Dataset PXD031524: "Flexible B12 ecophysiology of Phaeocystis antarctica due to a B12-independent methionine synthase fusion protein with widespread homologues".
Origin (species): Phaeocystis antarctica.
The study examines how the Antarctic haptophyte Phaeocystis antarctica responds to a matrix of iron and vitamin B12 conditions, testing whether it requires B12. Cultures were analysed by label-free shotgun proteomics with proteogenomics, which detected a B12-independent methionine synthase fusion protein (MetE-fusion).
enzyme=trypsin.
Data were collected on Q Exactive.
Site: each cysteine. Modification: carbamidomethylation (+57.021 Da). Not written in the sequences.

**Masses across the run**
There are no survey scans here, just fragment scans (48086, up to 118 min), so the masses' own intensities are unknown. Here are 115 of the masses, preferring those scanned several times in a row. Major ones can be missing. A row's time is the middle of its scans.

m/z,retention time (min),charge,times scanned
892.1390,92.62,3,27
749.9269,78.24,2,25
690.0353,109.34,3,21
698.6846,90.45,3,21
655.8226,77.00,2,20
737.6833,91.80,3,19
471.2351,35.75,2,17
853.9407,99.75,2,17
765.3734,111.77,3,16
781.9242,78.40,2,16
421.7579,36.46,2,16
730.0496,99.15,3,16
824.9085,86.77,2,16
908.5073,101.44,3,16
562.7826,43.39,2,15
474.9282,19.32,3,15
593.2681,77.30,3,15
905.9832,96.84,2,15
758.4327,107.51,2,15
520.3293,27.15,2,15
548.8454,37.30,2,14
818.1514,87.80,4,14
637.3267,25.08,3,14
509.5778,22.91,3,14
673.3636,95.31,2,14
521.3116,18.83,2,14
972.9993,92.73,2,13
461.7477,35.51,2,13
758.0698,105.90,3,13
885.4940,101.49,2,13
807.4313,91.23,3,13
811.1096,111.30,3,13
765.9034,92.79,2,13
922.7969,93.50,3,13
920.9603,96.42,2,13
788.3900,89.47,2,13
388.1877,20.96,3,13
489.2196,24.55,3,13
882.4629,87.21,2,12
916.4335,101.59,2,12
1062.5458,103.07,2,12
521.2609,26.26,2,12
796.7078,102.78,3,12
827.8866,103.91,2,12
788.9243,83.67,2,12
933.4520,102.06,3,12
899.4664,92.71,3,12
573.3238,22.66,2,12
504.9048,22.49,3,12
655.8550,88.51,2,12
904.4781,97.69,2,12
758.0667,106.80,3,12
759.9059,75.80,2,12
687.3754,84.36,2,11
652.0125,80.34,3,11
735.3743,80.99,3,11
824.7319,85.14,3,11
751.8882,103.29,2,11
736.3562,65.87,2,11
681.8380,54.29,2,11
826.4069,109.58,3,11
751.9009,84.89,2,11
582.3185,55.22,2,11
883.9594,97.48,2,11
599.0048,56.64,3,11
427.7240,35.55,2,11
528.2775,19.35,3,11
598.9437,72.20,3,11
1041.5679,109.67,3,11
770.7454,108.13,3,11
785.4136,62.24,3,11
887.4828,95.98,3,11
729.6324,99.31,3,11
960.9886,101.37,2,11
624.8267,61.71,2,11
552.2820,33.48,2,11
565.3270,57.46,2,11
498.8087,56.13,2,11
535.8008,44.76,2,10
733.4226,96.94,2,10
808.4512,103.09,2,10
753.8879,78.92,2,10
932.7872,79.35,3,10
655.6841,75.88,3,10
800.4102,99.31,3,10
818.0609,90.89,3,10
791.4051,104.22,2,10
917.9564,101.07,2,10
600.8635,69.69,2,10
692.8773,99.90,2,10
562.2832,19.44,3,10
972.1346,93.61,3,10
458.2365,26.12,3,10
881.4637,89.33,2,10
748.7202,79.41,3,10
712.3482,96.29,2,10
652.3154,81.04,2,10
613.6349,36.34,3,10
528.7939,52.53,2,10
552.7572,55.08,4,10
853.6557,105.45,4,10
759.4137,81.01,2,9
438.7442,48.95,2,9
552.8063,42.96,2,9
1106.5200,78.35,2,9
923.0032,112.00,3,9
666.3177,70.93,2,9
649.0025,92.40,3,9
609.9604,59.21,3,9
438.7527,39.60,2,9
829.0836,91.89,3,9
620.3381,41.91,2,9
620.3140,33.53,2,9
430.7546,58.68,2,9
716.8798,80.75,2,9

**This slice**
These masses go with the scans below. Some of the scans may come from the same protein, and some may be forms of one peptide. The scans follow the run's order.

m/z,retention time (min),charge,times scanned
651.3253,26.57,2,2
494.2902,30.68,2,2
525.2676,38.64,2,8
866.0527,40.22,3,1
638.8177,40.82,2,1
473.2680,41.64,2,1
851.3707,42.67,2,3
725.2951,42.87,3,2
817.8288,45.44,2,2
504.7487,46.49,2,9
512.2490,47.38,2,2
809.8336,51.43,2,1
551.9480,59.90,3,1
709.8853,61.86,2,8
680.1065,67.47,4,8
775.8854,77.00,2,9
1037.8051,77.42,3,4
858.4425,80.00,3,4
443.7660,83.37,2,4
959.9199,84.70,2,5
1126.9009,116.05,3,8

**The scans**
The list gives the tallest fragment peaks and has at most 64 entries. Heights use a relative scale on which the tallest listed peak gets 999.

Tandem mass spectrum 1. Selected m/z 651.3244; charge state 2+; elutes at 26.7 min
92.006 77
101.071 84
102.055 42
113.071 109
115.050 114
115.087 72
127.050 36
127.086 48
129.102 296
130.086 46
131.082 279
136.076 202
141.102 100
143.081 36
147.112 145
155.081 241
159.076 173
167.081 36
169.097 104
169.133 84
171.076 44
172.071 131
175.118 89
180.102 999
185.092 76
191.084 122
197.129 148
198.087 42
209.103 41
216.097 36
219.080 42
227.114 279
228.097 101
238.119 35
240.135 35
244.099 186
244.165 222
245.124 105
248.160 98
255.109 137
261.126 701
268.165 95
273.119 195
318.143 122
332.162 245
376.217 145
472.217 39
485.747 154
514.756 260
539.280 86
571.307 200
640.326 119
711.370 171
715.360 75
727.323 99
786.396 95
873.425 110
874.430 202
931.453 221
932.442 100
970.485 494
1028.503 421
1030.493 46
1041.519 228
Ranking:
#1 LM(+15.99)APSAGSPTEPK - confident, 99%
Source protein: J domain-containing protein (PANT1444_LOCUS13592, A0A7S0EWR3)
Annotation: 147.112 y1; 244.165 y2; 571.307 y5; 715.360 y7; 786.396 y8; 873.425 y9; 970.485 y10; 485.747 y10++; 1041.519 y11; 261.126 b2; 332.162 b3; 129.102 y1-H2O; 130.086 y1-NH3; 640.326 y6-H2O; 197.129 b2-CH4SO; 268.165 b3-CH4SO; 198.087 internal-SAG-H2O; 216.097 internal-SAG; 102.055 Imm-E

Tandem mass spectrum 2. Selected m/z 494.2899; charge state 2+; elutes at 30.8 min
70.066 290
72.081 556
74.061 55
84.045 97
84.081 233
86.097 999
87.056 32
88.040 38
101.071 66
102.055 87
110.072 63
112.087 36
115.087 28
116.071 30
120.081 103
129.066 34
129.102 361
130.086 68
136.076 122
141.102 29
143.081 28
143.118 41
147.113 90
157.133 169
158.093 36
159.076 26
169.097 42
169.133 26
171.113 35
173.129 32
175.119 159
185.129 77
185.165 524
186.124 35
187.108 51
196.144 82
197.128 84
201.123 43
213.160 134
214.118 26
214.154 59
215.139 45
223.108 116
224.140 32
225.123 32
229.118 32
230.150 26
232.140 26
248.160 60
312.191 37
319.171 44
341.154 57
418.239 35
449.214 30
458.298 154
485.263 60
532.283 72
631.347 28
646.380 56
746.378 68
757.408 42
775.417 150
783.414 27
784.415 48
Ranking:
#1 LVESTPLTK - confident, 99%
Source protein: cytochrome-b5 reductase (PANT1444_LOCUS10123, A0A7S0EMP4)
Annotation: 147.113 y1; 248.160 y2; 458.298 y4; 646.380 y6; 775.417 y7; 213.160 b2; 129.102 y1-H2O; 130.086 y1-NH3; 230.150 y2-H2O; 757.408 y7-H2O; 185.165 a2; 197.128 internal-LT-H2O; 201.123 internal-VE-CO; 215.139 internal-LT; 229.118 internal-VE; 312.191 internal-TPL; 70.066 Imm-P; 72.081 Imm-V; 74.061 Imm-T; 84.045 Imm-E-H2O; 84.081 Imm-K-NH3; 86.097 Imm-L/I; 102.055 Imm-E

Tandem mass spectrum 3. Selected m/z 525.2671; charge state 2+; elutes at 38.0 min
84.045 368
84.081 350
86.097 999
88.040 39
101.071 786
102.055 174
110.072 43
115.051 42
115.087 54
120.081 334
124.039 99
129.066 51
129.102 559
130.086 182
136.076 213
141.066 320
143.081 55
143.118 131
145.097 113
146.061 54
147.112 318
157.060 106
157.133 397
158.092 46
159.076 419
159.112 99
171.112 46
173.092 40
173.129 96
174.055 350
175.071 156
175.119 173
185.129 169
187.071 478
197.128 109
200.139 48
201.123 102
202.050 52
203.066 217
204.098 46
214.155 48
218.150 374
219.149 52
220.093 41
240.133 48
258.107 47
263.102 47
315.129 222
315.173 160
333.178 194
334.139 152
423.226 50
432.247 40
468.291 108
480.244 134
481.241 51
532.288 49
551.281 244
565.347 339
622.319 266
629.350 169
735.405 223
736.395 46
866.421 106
Ranking: no peptide assigned

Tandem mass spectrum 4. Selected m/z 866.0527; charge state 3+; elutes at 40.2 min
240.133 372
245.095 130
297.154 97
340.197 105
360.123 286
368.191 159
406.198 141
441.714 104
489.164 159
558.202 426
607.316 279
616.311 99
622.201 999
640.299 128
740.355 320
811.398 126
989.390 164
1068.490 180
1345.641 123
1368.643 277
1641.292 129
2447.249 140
Ranking:
#1 KDDAPAAAAAADATGAPAAPAAGAPM(+15.99)DED - probable, 90%
Source protein: Proteasome subunit alpha type (PANT1444_LOCUS8122, A0A7S0EGJ9)
Annotation: 622.201 y5; 989.390 y10; 740.355 b8; 811.398 b9; 406.198 b9++; 441.714 b10++; 1068.490 b12; 1368.643 b16; 558.202 y5-CH4SO; 640.299 b15-H2O++; 240.133 internal-APA; 245.095 internal-PM(+15.99); 297.154 internal-GAPA; 360.123 internal-PM(+15.99)D; 368.191 internal-PAAGA; 489.164 internal-PM(+15.99)DE

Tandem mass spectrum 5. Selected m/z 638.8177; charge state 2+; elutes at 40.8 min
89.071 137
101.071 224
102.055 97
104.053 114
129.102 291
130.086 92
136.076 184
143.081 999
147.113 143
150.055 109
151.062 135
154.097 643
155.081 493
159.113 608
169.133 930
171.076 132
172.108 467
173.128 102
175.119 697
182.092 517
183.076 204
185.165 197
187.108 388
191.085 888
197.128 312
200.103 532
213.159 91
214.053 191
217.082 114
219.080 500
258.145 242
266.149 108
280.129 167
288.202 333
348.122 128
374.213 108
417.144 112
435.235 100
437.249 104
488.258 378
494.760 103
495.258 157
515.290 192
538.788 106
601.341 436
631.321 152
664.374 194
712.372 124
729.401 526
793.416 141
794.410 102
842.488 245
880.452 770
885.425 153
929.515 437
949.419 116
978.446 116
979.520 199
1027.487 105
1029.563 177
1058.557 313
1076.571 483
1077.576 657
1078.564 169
Ranking:
#1 SMESLQLNAQR - confident, 99%
Source protein: 60S ribosomal protein L13 (PANT1444_LOCUS20532, A0A7S0I4P0)
Annotation: 175.119 y1; 374.213 y3; 488.258 y4; 601.341 y5; 729.401 y6; 842.488 y7; 929.515 y8; 1058.557 y9; 219.080 b2; 348.122 b3; 712.372 y6-NH3; 417.144 b4-H2O; 191.085 a2; 101.071 Imm-Q; 102.055 Imm-E; 104.053 Imm-M

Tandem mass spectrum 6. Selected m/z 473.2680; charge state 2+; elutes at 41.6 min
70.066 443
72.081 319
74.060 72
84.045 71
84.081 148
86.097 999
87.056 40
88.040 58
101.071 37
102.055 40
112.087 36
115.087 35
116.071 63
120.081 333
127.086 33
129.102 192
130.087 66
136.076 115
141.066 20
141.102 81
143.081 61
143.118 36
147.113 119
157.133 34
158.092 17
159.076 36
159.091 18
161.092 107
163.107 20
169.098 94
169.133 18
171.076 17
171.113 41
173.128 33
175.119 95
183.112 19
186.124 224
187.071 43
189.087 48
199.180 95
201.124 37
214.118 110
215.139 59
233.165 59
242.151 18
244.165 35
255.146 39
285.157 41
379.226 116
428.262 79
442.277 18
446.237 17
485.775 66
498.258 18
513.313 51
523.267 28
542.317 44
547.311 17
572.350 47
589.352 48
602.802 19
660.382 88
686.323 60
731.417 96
Ranking:
#1 TSPASELLK - confident, 98%
Source protein: 50S ribosomal protein L11, chloroplastic (PANT1444_LOCUS13919, A0A7S0EY00)
Annotation: 147.113 y1; 589.352 y5; 660.382 y6; 379.226 y7++; 189.087 b2; 686.323 b7; 129.102 y1-H2O; 130.087 y1-NH3; 171.076 b2-H2O; 74.060 a1; 161.092 a2; 498.258 internal-PASEL; 70.066 Imm-P; 84.045 Imm-E-H2O; 84.081 Imm-K-NH3; 86.097 Imm-L/I; 102.055 Imm-E

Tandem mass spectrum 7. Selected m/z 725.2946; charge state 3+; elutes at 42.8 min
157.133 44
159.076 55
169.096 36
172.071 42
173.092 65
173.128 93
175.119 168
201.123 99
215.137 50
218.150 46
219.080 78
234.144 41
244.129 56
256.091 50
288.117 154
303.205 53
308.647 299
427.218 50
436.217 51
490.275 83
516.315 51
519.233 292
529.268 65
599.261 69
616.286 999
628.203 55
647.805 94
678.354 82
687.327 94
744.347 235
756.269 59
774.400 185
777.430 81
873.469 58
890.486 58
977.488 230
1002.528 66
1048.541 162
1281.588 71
Ranking:
#1 AM(+15.99)M(+15.99)DFQLTGDCQGAPPSCR - probable, 90%
Source protein: Uncharacterized protein (PANT1444_LOCUS16723, A0A7S0HVM5)
Annotation: 175.119 y1; 519.233 y4; 616.286 y5; 308.647 y5++; 687.327 y6; 744.347 y7; 219.080 b2; 756.269 b6; 599.261 y5-NH3; 159.076 internal-TG; 169.096 internal-AP; 215.137 internal-LT

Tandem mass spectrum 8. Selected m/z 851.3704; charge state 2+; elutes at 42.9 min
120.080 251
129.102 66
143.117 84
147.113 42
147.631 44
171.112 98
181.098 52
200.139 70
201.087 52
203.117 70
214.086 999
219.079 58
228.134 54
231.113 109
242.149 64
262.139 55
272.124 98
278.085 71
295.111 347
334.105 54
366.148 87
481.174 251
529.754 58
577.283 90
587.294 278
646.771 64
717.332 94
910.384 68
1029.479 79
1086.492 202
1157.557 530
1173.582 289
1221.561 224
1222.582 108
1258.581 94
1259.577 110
Ranking:
#1 FM(+15.99)ADPTLEGM(+15.99)SVEDK - confident, 99%
Source protein: Uncharacterized protein (PANT1444_LOCUS8345, A0A7S0EGA2)
Annotation: 147.113 y1; 262.139 y2; 577.283 y5; 910.384 y8; 1221.561 y11; 295.111 b2; 366.148 b3; 481.174 b4; 129.102 y1-H2O; 231.113 b2-CH4SO; 334.105 internal-M(+15.99)AD; 120.080 Imm-F

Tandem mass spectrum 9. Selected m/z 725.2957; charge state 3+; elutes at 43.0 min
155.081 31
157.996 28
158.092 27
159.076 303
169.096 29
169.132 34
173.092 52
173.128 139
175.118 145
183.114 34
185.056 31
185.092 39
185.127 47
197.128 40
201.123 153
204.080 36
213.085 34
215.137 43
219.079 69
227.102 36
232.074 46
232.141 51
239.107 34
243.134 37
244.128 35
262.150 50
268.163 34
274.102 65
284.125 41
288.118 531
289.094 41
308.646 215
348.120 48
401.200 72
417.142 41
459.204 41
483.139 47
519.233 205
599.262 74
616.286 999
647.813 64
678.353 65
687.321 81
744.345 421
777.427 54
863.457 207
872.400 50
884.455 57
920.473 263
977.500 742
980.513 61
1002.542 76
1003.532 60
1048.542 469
Same precursor as scan 7 and at about the same time. Shared peaks include scan 7's b2, y1, y4, y5, y5++, y6 and y7.
Ranking:
#1 AM(+15.99)M(+15.99)DFQLTGDCQGAPPSCR - probable, 90%
Source protein: Uncharacterized protein (PANT1444_LOCUS16723, A0A7S0HVM5)
Annotation: 175.118 y1; 519.233 y4; 616.286 y5; 308.646 y5++; 687.321 y6; 744.345 y7; 872.400 y8; 219.079 b2; 158.092 y1-NH3; 599.262 y5-NH3; 155.081 b2-CH4SO; 417.142 b4-CH4SO; 274.102 internal-TGD
Likely also present: SAELAGGGGSSSLLSR (2+), giving 159.076 b2; 262.150 y2; 288.118 b3; 401.200 b4; 863.457 y9; 920.473 y10; 977.500 y11; 1048.542 y12

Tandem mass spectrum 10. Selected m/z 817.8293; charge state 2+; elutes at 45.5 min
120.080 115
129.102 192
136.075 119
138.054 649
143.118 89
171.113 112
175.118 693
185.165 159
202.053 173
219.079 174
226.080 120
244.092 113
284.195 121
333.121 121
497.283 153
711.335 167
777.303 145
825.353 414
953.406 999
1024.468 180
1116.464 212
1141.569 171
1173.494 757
Ranking:
#1 AM(+15.99)NEGYGAGYEWDR - confident, 99%
Source protein: Folate receptor-like domain-containing protein (PANT1444_LOCUS19180, A0A7S0I134)
Annotation: 175.118 y1; 825.353 y6; 953.406 y8; 1116.464 y9; 1173.494 y10; 219.079 b2; 333.121 b3; 226.080 internal-NE-H2O; 244.092 internal-NE; 136.075 Imm-Y

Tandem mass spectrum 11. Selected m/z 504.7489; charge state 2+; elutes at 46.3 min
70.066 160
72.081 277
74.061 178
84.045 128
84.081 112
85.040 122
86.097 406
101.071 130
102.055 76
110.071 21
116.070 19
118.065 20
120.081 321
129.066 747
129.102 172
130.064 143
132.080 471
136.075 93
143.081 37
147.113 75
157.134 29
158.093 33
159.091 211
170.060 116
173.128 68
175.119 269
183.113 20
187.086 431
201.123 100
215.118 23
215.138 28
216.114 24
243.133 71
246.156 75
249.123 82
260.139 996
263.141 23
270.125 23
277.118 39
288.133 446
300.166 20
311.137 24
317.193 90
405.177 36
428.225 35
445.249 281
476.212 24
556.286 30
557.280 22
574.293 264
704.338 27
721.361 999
Ranking:
#1 TWFEQAAR - confident, 99%
Source protein: 60S ribosomal protein L13 (PANT1444_LOCUS20532, A0A7S0I4P0)
Annotation: 175.119 y1; 246.156 y2; 317.193 y3; 445.249 y4; 574.293 y5; 721.361 y6; 288.133 b2; 158.093 y1-NH3; 300.166 y3-NH3; 428.225 y4-NH3; 556.286 y5-H2O; 704.338 y6-NH3; 270.125 b2-H2O; 74.061 a1; 260.139 a2; 143.081 internal-AA; 249.123 internal-FE-CO; 277.118 internal-FE; 405.177 internal-FEQ; 476.212 internal-FEQA; 84.045 Imm-E-H2O; 101.071 Imm-Q; 102.055 Imm-E; 120.081 Imm-F; 159.091 Imm-W

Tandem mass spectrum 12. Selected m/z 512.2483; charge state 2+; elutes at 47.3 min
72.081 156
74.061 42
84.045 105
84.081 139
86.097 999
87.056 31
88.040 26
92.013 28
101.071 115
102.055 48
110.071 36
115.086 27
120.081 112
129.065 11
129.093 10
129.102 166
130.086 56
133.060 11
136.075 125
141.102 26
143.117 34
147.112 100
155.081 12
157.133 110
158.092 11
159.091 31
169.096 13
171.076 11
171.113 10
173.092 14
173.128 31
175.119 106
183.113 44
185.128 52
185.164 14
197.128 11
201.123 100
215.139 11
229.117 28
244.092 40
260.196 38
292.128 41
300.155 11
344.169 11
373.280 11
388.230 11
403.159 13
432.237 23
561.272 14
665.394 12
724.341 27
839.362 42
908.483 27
Ranking:
#1 LADYEAWR - confident, 98%
Source protein: DUF5880 domain-containing protein (PANT1444_LOCUS17515, A0A7S0HWR1)
Annotation: 175.119 y1; 432.237 y3; 561.272 y4; 724.341 y5; 839.362 y6; 185.128 b2; 300.155 b3; 158.092 y1-NH3; 344.169 y2-NH3; 157.133 a2; 84.045 Imm-E-H2O; 86.097 Imm-L/I; 88.040 Imm-D; 102.055 Imm-E; 136.075 Imm-Y; 159.091 Imm-W

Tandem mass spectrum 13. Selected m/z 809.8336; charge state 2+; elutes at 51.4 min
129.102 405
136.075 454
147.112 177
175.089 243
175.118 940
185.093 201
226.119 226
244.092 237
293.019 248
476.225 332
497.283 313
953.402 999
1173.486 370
Relative to scan 10, the neutral mass is about 15.99 Da lighter. Recurring here: that scan's y1, y8 and y10.
Ranking:
#1 AMNEGYGAGYEWDR - probable, 90%
Source protein: Folate receptor-like domain-containing protein (PANT1444_LOCUS19180, A0A7S0I134)
Annotation: 175.118 y1; 476.225 y3; 953.402 y8; 1173.486 y10; 175.089 a2; 244.092 internal-NE; 136.075 Imm-Y

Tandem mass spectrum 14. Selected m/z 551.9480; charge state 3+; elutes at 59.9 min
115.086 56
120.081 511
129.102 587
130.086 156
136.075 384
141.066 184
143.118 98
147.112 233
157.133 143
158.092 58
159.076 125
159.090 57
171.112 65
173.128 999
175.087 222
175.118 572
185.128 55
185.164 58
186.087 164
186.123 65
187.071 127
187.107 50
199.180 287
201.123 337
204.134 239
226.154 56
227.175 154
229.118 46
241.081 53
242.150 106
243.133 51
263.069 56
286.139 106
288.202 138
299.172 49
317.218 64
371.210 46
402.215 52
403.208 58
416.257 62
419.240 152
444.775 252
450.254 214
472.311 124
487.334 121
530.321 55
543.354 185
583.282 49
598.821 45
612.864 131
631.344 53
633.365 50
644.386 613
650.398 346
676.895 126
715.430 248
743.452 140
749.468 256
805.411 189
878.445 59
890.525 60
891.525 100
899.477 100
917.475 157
Ranking:
#1 TVEEGTM(+15.99)FVPKPFR - probable, 90%
Source protein: DUF5880 domain-containing protein (PANT1444_LOCUS17515, A0A7S0HWR1)
Annotation: 175.118 y1; 419.240 y3; 644.386 y5; 743.452 y6; 890.525 y7; 201.123 b2; 158.092 y1-NH3; 402.215 y3-NH3; 173.128 a2; 120.081 Imm-F

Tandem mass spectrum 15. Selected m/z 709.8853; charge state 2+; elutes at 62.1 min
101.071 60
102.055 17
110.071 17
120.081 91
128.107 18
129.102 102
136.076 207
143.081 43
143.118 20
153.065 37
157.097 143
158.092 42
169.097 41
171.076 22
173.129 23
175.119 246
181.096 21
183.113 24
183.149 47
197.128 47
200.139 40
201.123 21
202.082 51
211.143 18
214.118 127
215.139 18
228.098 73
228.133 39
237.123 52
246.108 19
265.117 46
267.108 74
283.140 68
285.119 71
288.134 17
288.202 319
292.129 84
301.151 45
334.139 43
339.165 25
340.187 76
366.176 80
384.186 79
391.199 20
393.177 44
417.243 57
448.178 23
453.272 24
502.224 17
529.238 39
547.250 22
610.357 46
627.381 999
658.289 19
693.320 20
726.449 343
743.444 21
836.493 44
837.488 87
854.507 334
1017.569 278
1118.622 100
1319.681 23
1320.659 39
Ranking:
#1 VGGSTYQVPIEIR - confident, 99%
Source protein: Ribosomal protein S7 (rps7, G9FI85)
Annotation: 175.119 y1; 288.202 y2; 417.243 y3; 627.381 y5; 726.449 y6; 854.507 y7; 1017.569 y8; 1118.622 y9; 1319.681 y12; 157.097 b2; 214.118 b3; 301.151 b4; 693.320 b7; 158.092 y1-NH3; 610.357 y5-NH3; 836.493 y7-H2O; 837.488 y7-NH3; 283.140 b4-H2O; 384.186 b5-H2O; 547.250 b6-H2O; 129.102 a2; 183.149 internal-PI-CO; 197.128 internal-VP; 200.139 internal-QV-CO; 202.082 internal-GGS; 211.143 internal-PI; 228.098 internal-GST-H2O; 228.133 internal-QV; 237.123 internal-TY-CO; 246.108 internal-GST; 265.117 internal-TY; 292.129 internal-YQ; 340.187 internal-PIE; 391.199 internal-YQV; 393.177 internal-TYQ; 453.272 internal-PIEI; 101.071 Imm-Q; 102.055 Imm-E; 136.076 Imm-Y

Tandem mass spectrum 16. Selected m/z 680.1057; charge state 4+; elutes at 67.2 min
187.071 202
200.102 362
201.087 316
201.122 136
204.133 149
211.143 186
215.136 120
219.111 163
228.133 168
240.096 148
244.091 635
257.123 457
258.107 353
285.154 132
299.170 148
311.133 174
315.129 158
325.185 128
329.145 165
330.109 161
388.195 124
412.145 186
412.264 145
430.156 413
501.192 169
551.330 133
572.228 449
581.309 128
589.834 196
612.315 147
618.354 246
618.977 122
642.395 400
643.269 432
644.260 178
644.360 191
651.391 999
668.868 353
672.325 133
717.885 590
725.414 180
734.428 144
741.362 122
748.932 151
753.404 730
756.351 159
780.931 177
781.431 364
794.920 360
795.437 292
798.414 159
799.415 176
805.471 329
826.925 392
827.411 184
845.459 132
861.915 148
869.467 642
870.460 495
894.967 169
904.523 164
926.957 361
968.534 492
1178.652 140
Ranking:
#1 AGDADAAALANAQQLTGPIVAM(+15.99)PAAHKK - confident, 99%
Source protein: 60S ribosomal protein L13 (PANT1444_LOCUS20532, A0A7S0I4P0)
Annotation: 412.264 y3; 651.391 y6; 798.414 y7; 869.467 y8; 968.534 y9; 1178.652 y11; 589.834 y11++; 618.354 y12++; 668.868 y13++; 725.414 y14++; 244.091 b3; 315.129 b4; 430.156 b5; 501.192 b6; 572.228 b7; 643.269 b8; 756.351 b9; 734.428 y7-CH4SO; 780.931 y15-NH3++; 412.145 b5-H2O; 257.123 internal-ANA; 258.107 internal-ADA; 299.170 internal-LAN; 329.145 internal-ADAA

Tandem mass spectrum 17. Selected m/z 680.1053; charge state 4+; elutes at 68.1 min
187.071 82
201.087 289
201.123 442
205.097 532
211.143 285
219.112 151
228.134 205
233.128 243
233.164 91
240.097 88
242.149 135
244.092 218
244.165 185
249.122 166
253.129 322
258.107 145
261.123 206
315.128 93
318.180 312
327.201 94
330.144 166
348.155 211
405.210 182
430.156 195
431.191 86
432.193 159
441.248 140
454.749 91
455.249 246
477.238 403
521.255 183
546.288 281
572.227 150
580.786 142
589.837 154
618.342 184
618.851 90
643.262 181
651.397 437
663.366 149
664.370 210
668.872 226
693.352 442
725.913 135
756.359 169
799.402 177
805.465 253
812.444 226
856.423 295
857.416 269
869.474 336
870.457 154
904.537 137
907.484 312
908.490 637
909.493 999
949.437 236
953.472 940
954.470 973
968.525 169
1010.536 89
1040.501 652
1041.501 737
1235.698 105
Same precursor as scan 16. The peaks in common include that scan's b8, b9, y6, y8, y9, y11++, y12++ and y13++.
Ranking:
#1 AGDADAAALANAQQLTGPIVAM(+15.99)PAAHKK - probable, 90%
Source protein: 60S ribosomal protein L13 (PANT1444_LOCUS20532, A0A7S0I4P0)
Annotation: 651.397 y6; 869.474 y8; 968.525 y9; 589.837 y11++; 1235.698 y12; 618.342 y12++; 668.872 y13++; 244.092 b3; 315.128 b4; 430.156 b5; 572.227 b7; 643.262 b8; 756.359 b9; 805.465 y8-CH4SO; 904.537 y9-CH4SO

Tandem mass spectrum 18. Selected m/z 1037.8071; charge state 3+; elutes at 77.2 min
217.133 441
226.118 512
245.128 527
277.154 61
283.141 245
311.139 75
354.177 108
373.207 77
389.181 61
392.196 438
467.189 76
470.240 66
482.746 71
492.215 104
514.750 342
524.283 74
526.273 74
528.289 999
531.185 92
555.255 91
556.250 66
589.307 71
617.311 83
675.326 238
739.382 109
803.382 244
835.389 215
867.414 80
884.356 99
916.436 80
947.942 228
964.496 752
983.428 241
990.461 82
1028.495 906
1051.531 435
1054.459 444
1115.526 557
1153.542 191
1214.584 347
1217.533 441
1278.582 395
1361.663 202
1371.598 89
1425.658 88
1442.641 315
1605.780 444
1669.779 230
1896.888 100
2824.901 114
Ranking:
#1 GPDGGM(+15.99)PGQAVAYPGAPFFYSPQQM(+15.99)PQQR - confident, 99%
Source protein: Polyadenylate-binding protein (PANT1444_LOCUS11531, A0A7S0ETD6)
Annotation: 528.289 y4; 675.326 y5; 803.382 y6; 1028.495 y8; 514.750 y8++; 1115.526 y9; 1278.582 y10; 1425.658 y11; 1669.779 y13; 835.389 y13++; 947.942 y16++; 531.185 b6; 884.356 b10; 983.428 b11; 1054.459 b12; 1217.533 b13; 1371.598 b15; 1442.641 b16; 739.382 y6-CH4SO; 964.496 y8-CH4SO; 1051.531 y9-CH4SO; 1214.584 y10-CH4SO; 1361.663 y11-CH4SO; 1605.780 y13-CH4SO; 467.189 b6-CH4SO; 990.461 b12-CH4SO; 217.133 internal-PF-CO; 226.118 internal-PQ; 245.128 internal-PF; 283.141 internal-PGQ; 311.139 internal-FY; 354.177 internal-PQQ; 389.181 internal-AYPG; 392.196 internal-PFF; 470.240 internal-PGAPF; 524.283 internal-PGQAVA; 617.311 internal-PGAPFF

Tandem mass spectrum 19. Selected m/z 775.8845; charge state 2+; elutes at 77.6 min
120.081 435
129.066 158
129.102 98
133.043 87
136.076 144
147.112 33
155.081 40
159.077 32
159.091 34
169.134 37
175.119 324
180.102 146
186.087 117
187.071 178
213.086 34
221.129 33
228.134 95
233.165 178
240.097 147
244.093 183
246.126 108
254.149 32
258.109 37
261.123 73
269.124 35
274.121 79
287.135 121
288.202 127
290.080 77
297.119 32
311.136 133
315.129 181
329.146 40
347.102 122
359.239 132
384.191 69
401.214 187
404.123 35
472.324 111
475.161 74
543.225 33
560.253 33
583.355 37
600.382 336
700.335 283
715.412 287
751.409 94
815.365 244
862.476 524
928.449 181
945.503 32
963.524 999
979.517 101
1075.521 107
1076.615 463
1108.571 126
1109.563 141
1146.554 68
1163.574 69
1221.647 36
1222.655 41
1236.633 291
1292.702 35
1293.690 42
Ranking: not identified

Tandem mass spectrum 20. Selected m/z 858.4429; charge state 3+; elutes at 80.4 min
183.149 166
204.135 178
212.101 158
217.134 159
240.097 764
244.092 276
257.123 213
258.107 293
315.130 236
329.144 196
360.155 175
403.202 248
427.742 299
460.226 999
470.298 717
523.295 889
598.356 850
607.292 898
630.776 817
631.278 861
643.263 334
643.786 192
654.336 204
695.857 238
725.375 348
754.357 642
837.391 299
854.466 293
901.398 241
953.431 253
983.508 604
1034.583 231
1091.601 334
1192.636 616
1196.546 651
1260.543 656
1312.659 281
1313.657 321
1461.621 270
Relative to scan 17, the neutral mass is about 144.09 Da lighter. Shared peaks include that scan's b3, b4 and b8. Moved by the same mass: that scan's y8 to 725.375 (y7 here), y12 to 1091.601 (y11 here).
Ranking:
#1 AGDADAAALANAQQLTGPIVAMPAAHK - probable, 90%
Source protein: 60S ribosomal protein L13 (PANT1444_LOCUS20532, A0A7S0I4P0)
Annotation: 523.295 y5; 654.336 y6; 725.375 y7; 1034.583 y10; 1091.601 y11; 1192.636 y12; 244.092 b3; 315.130 b4; 643.263 b8; 257.123 internal-ANA; 258.107 internal-ADA; 329.144 internal-ADAA

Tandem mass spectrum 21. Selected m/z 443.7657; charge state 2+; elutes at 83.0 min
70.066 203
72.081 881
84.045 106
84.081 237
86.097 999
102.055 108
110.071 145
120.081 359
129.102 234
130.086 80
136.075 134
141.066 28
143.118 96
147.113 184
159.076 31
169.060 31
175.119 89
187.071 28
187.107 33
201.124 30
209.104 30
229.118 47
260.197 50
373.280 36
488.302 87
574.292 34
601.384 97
Ranking:
#1 EGVLDLLK - confident, 99%
Source protein: Amino acid transporter transmembrane domain-containing protein (PANT1444_LOCUS13636, A0A7S0EWJ3)
Annotation: 147.113 y1; 260.197 y2; 373.280 y3; 488.302 y4; 601.384 y5; 187.071 b2; 129.102 y1-H2O; 130.086 y1-NH3; 169.060 b2-H2O; 102.055 a1; 159.076 a2; 201.124 internal-LD-CO; 229.118 internal-LD; 72.081 Imm-V; 84.045 Imm-E-H2O; 84.081 Imm-K-NH3; 86.097 Imm-L/I

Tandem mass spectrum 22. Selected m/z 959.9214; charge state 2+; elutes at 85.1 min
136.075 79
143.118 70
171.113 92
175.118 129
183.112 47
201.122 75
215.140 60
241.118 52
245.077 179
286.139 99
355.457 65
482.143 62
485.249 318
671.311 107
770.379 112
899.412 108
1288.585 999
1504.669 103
Ranking:
#1 LGDEDTPYEEVADFYR - confident, 99%
Source protein: J domain-containing protein (PANT1444_LOCUS13592, A0A7S0EWR3)
Annotation: 175.118 y1; 485.249 y3; 671.311 y5; 770.379 y6; 899.412 y7; 1288.585 y10; 1504.669 y12; 171.113 b2; 286.139 b3; 143.118 a2; 245.077 internal-DE; 136.075 Imm-Y

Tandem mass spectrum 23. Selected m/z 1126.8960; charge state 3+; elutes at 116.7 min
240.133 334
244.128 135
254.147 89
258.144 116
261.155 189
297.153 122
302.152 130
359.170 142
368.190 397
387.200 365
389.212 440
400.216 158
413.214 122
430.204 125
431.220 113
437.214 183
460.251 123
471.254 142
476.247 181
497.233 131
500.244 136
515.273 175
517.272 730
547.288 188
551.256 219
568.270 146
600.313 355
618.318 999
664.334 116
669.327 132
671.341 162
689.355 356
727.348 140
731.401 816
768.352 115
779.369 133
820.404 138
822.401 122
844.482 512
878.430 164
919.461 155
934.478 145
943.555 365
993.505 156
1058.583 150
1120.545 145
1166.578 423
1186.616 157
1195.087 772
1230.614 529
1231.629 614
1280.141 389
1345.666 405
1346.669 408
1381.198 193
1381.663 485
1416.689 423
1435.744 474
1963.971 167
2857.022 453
Ranking:
#1 DEIFIAMGKALDFIDPDKLSM(+15.99)SVVLTAMNR with a sodium ion in place of a proton (+21.982 Da) (unlocalised) - unlikely, 35%
#2 DEIFIAMGKALDFIDPDKLSMSVVLTAM(+15.99)NR with a sodium ion in place of a proton (+21.982 Da) (unlocalised) - unlikely, 5%
#3 none of these - possible, 60%
Source protein: Amine oxidase (PANT1444_LOCUS20778, A0A7S0NFQ4), if the peptide is right
Annotation for the first candidate: 1280.141 y23++; 1345.666 y24++; 1381.198 y25++; 618.318 b5; 689.355 b6; 820.404 b7; 1195.087 b21++; 1120.545 y10-NH3; 600.313 b5-H2O; 671.341 b6-H2O; 1435.744 b26-H2O++

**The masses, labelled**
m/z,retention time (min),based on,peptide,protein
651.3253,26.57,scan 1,LM(+15.99)APSAGSPTEPK,J domain-containing protein (A0A7S0EWR3)
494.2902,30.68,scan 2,LVESTPLTK,cytochrome-b5 reductase (A0A7S0EMP4)
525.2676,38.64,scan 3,unassigned,-
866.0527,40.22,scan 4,KDDAPAAAAAADATGAPAAPAAGAPM(+15.99)DED,Proteasome subunit alpha type (A0A7S0EGJ9)
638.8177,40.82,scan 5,SMESLQLNAQR,60S ribosomal protein L13 (A0A7S0I4P0)
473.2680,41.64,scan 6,TSPASELLK,"50S ribosomal protein L11, chloroplastic (A0A7S0EY00)"
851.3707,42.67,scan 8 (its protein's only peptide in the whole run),FM(+15.99)ADPTLEGM(+15.99)SVEDK,Uncharacterized protein (A0A7S0EGA2) (rests on one peptide)
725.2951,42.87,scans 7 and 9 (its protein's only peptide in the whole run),AM(+15.99)M(+15.99)DFQLTGDCQGAPPSCR,Uncharacterized protein (A0A7S0HVM5) (rests on one peptide)
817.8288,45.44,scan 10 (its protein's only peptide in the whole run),AM(+15.99)NEGYGAGYEWDR,Folate receptor-like domain-containing protein (A0A7S0I134) (rests on one peptide)
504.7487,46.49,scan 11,TWFEQAAR,60S ribosomal protein L13 (A0A7S0I4P0)
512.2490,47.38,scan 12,LADYEAWR,DUF5880 domain-containing protein (A0A7S0HWR1)
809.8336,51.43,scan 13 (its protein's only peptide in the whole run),AMNEGYGAGYEWDR,Folate receptor-like domain-containing protein (A0A7S0I134) (rests on one peptide)
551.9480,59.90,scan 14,TVEEGTM(+15.99)FVPKPFR,DUF5880 domain-containing protein (A0A7S0HWR1)
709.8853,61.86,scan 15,VGGSTYQVPIEIR,rps7
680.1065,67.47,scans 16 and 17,AGDADAAALANAQQLTGPIVAM(+15.99)PAAHKK,60S ribosomal protein L13 (A0A7S0I4P0)
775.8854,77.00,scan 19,unassigned,-
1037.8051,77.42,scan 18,GPDGGM(+15.99)PGQAVAYPGAPFFYSPQQM(+15.99)PQQR,Polyadenylate-binding protein (A0A7S0ETD6)
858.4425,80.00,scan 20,AGDADAAALANAQQLTGPIVAMPAAHK,60S ribosomal protein L13 (A0A7S0I4P0)
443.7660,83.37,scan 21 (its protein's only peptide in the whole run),EGVLDLLK,Amino acid transporter transmembrane domain-containing protein (A0A7S0EWJ3) (rests on one peptide)
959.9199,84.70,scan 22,LGDEDTPYEEVADFYR,J domain-containing protein (A0A7S0EWR3)
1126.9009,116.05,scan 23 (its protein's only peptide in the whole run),"DEIFIAMGKALDFIDPDKLSM(+15.99)SVVLTAMNR plus a sodium ion in place of a proton (+21.982 Da), site not determined (only a guess)","Amine oxidase (A0A7S0NFQ4), if the peptide is right (rests on one peptide)"

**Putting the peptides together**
- Scans 1 and 22: 2 peptides of J domain-containing protein (PANT1444_LOCUS13592, A0A7S0EWR3). These scans cover residues 15-27 and 251-266 of its 470 residues.
- Scans 5, 11, 16, 17 and 20: 4 peptides of 60S ribosomal protein L13 (PANT1444_LOCUS20532, A0A7S0I4P0). These scans cover residues 38-45, 120-130 and 150-177 of its 220 residues.
- Scans 12 and 14: 2 peptides of DUF5880 domain-containing protein (PANT1444_LOCUS17515, A0A7S0HWR1). These scans cover residues 102-123 of its 188 residues.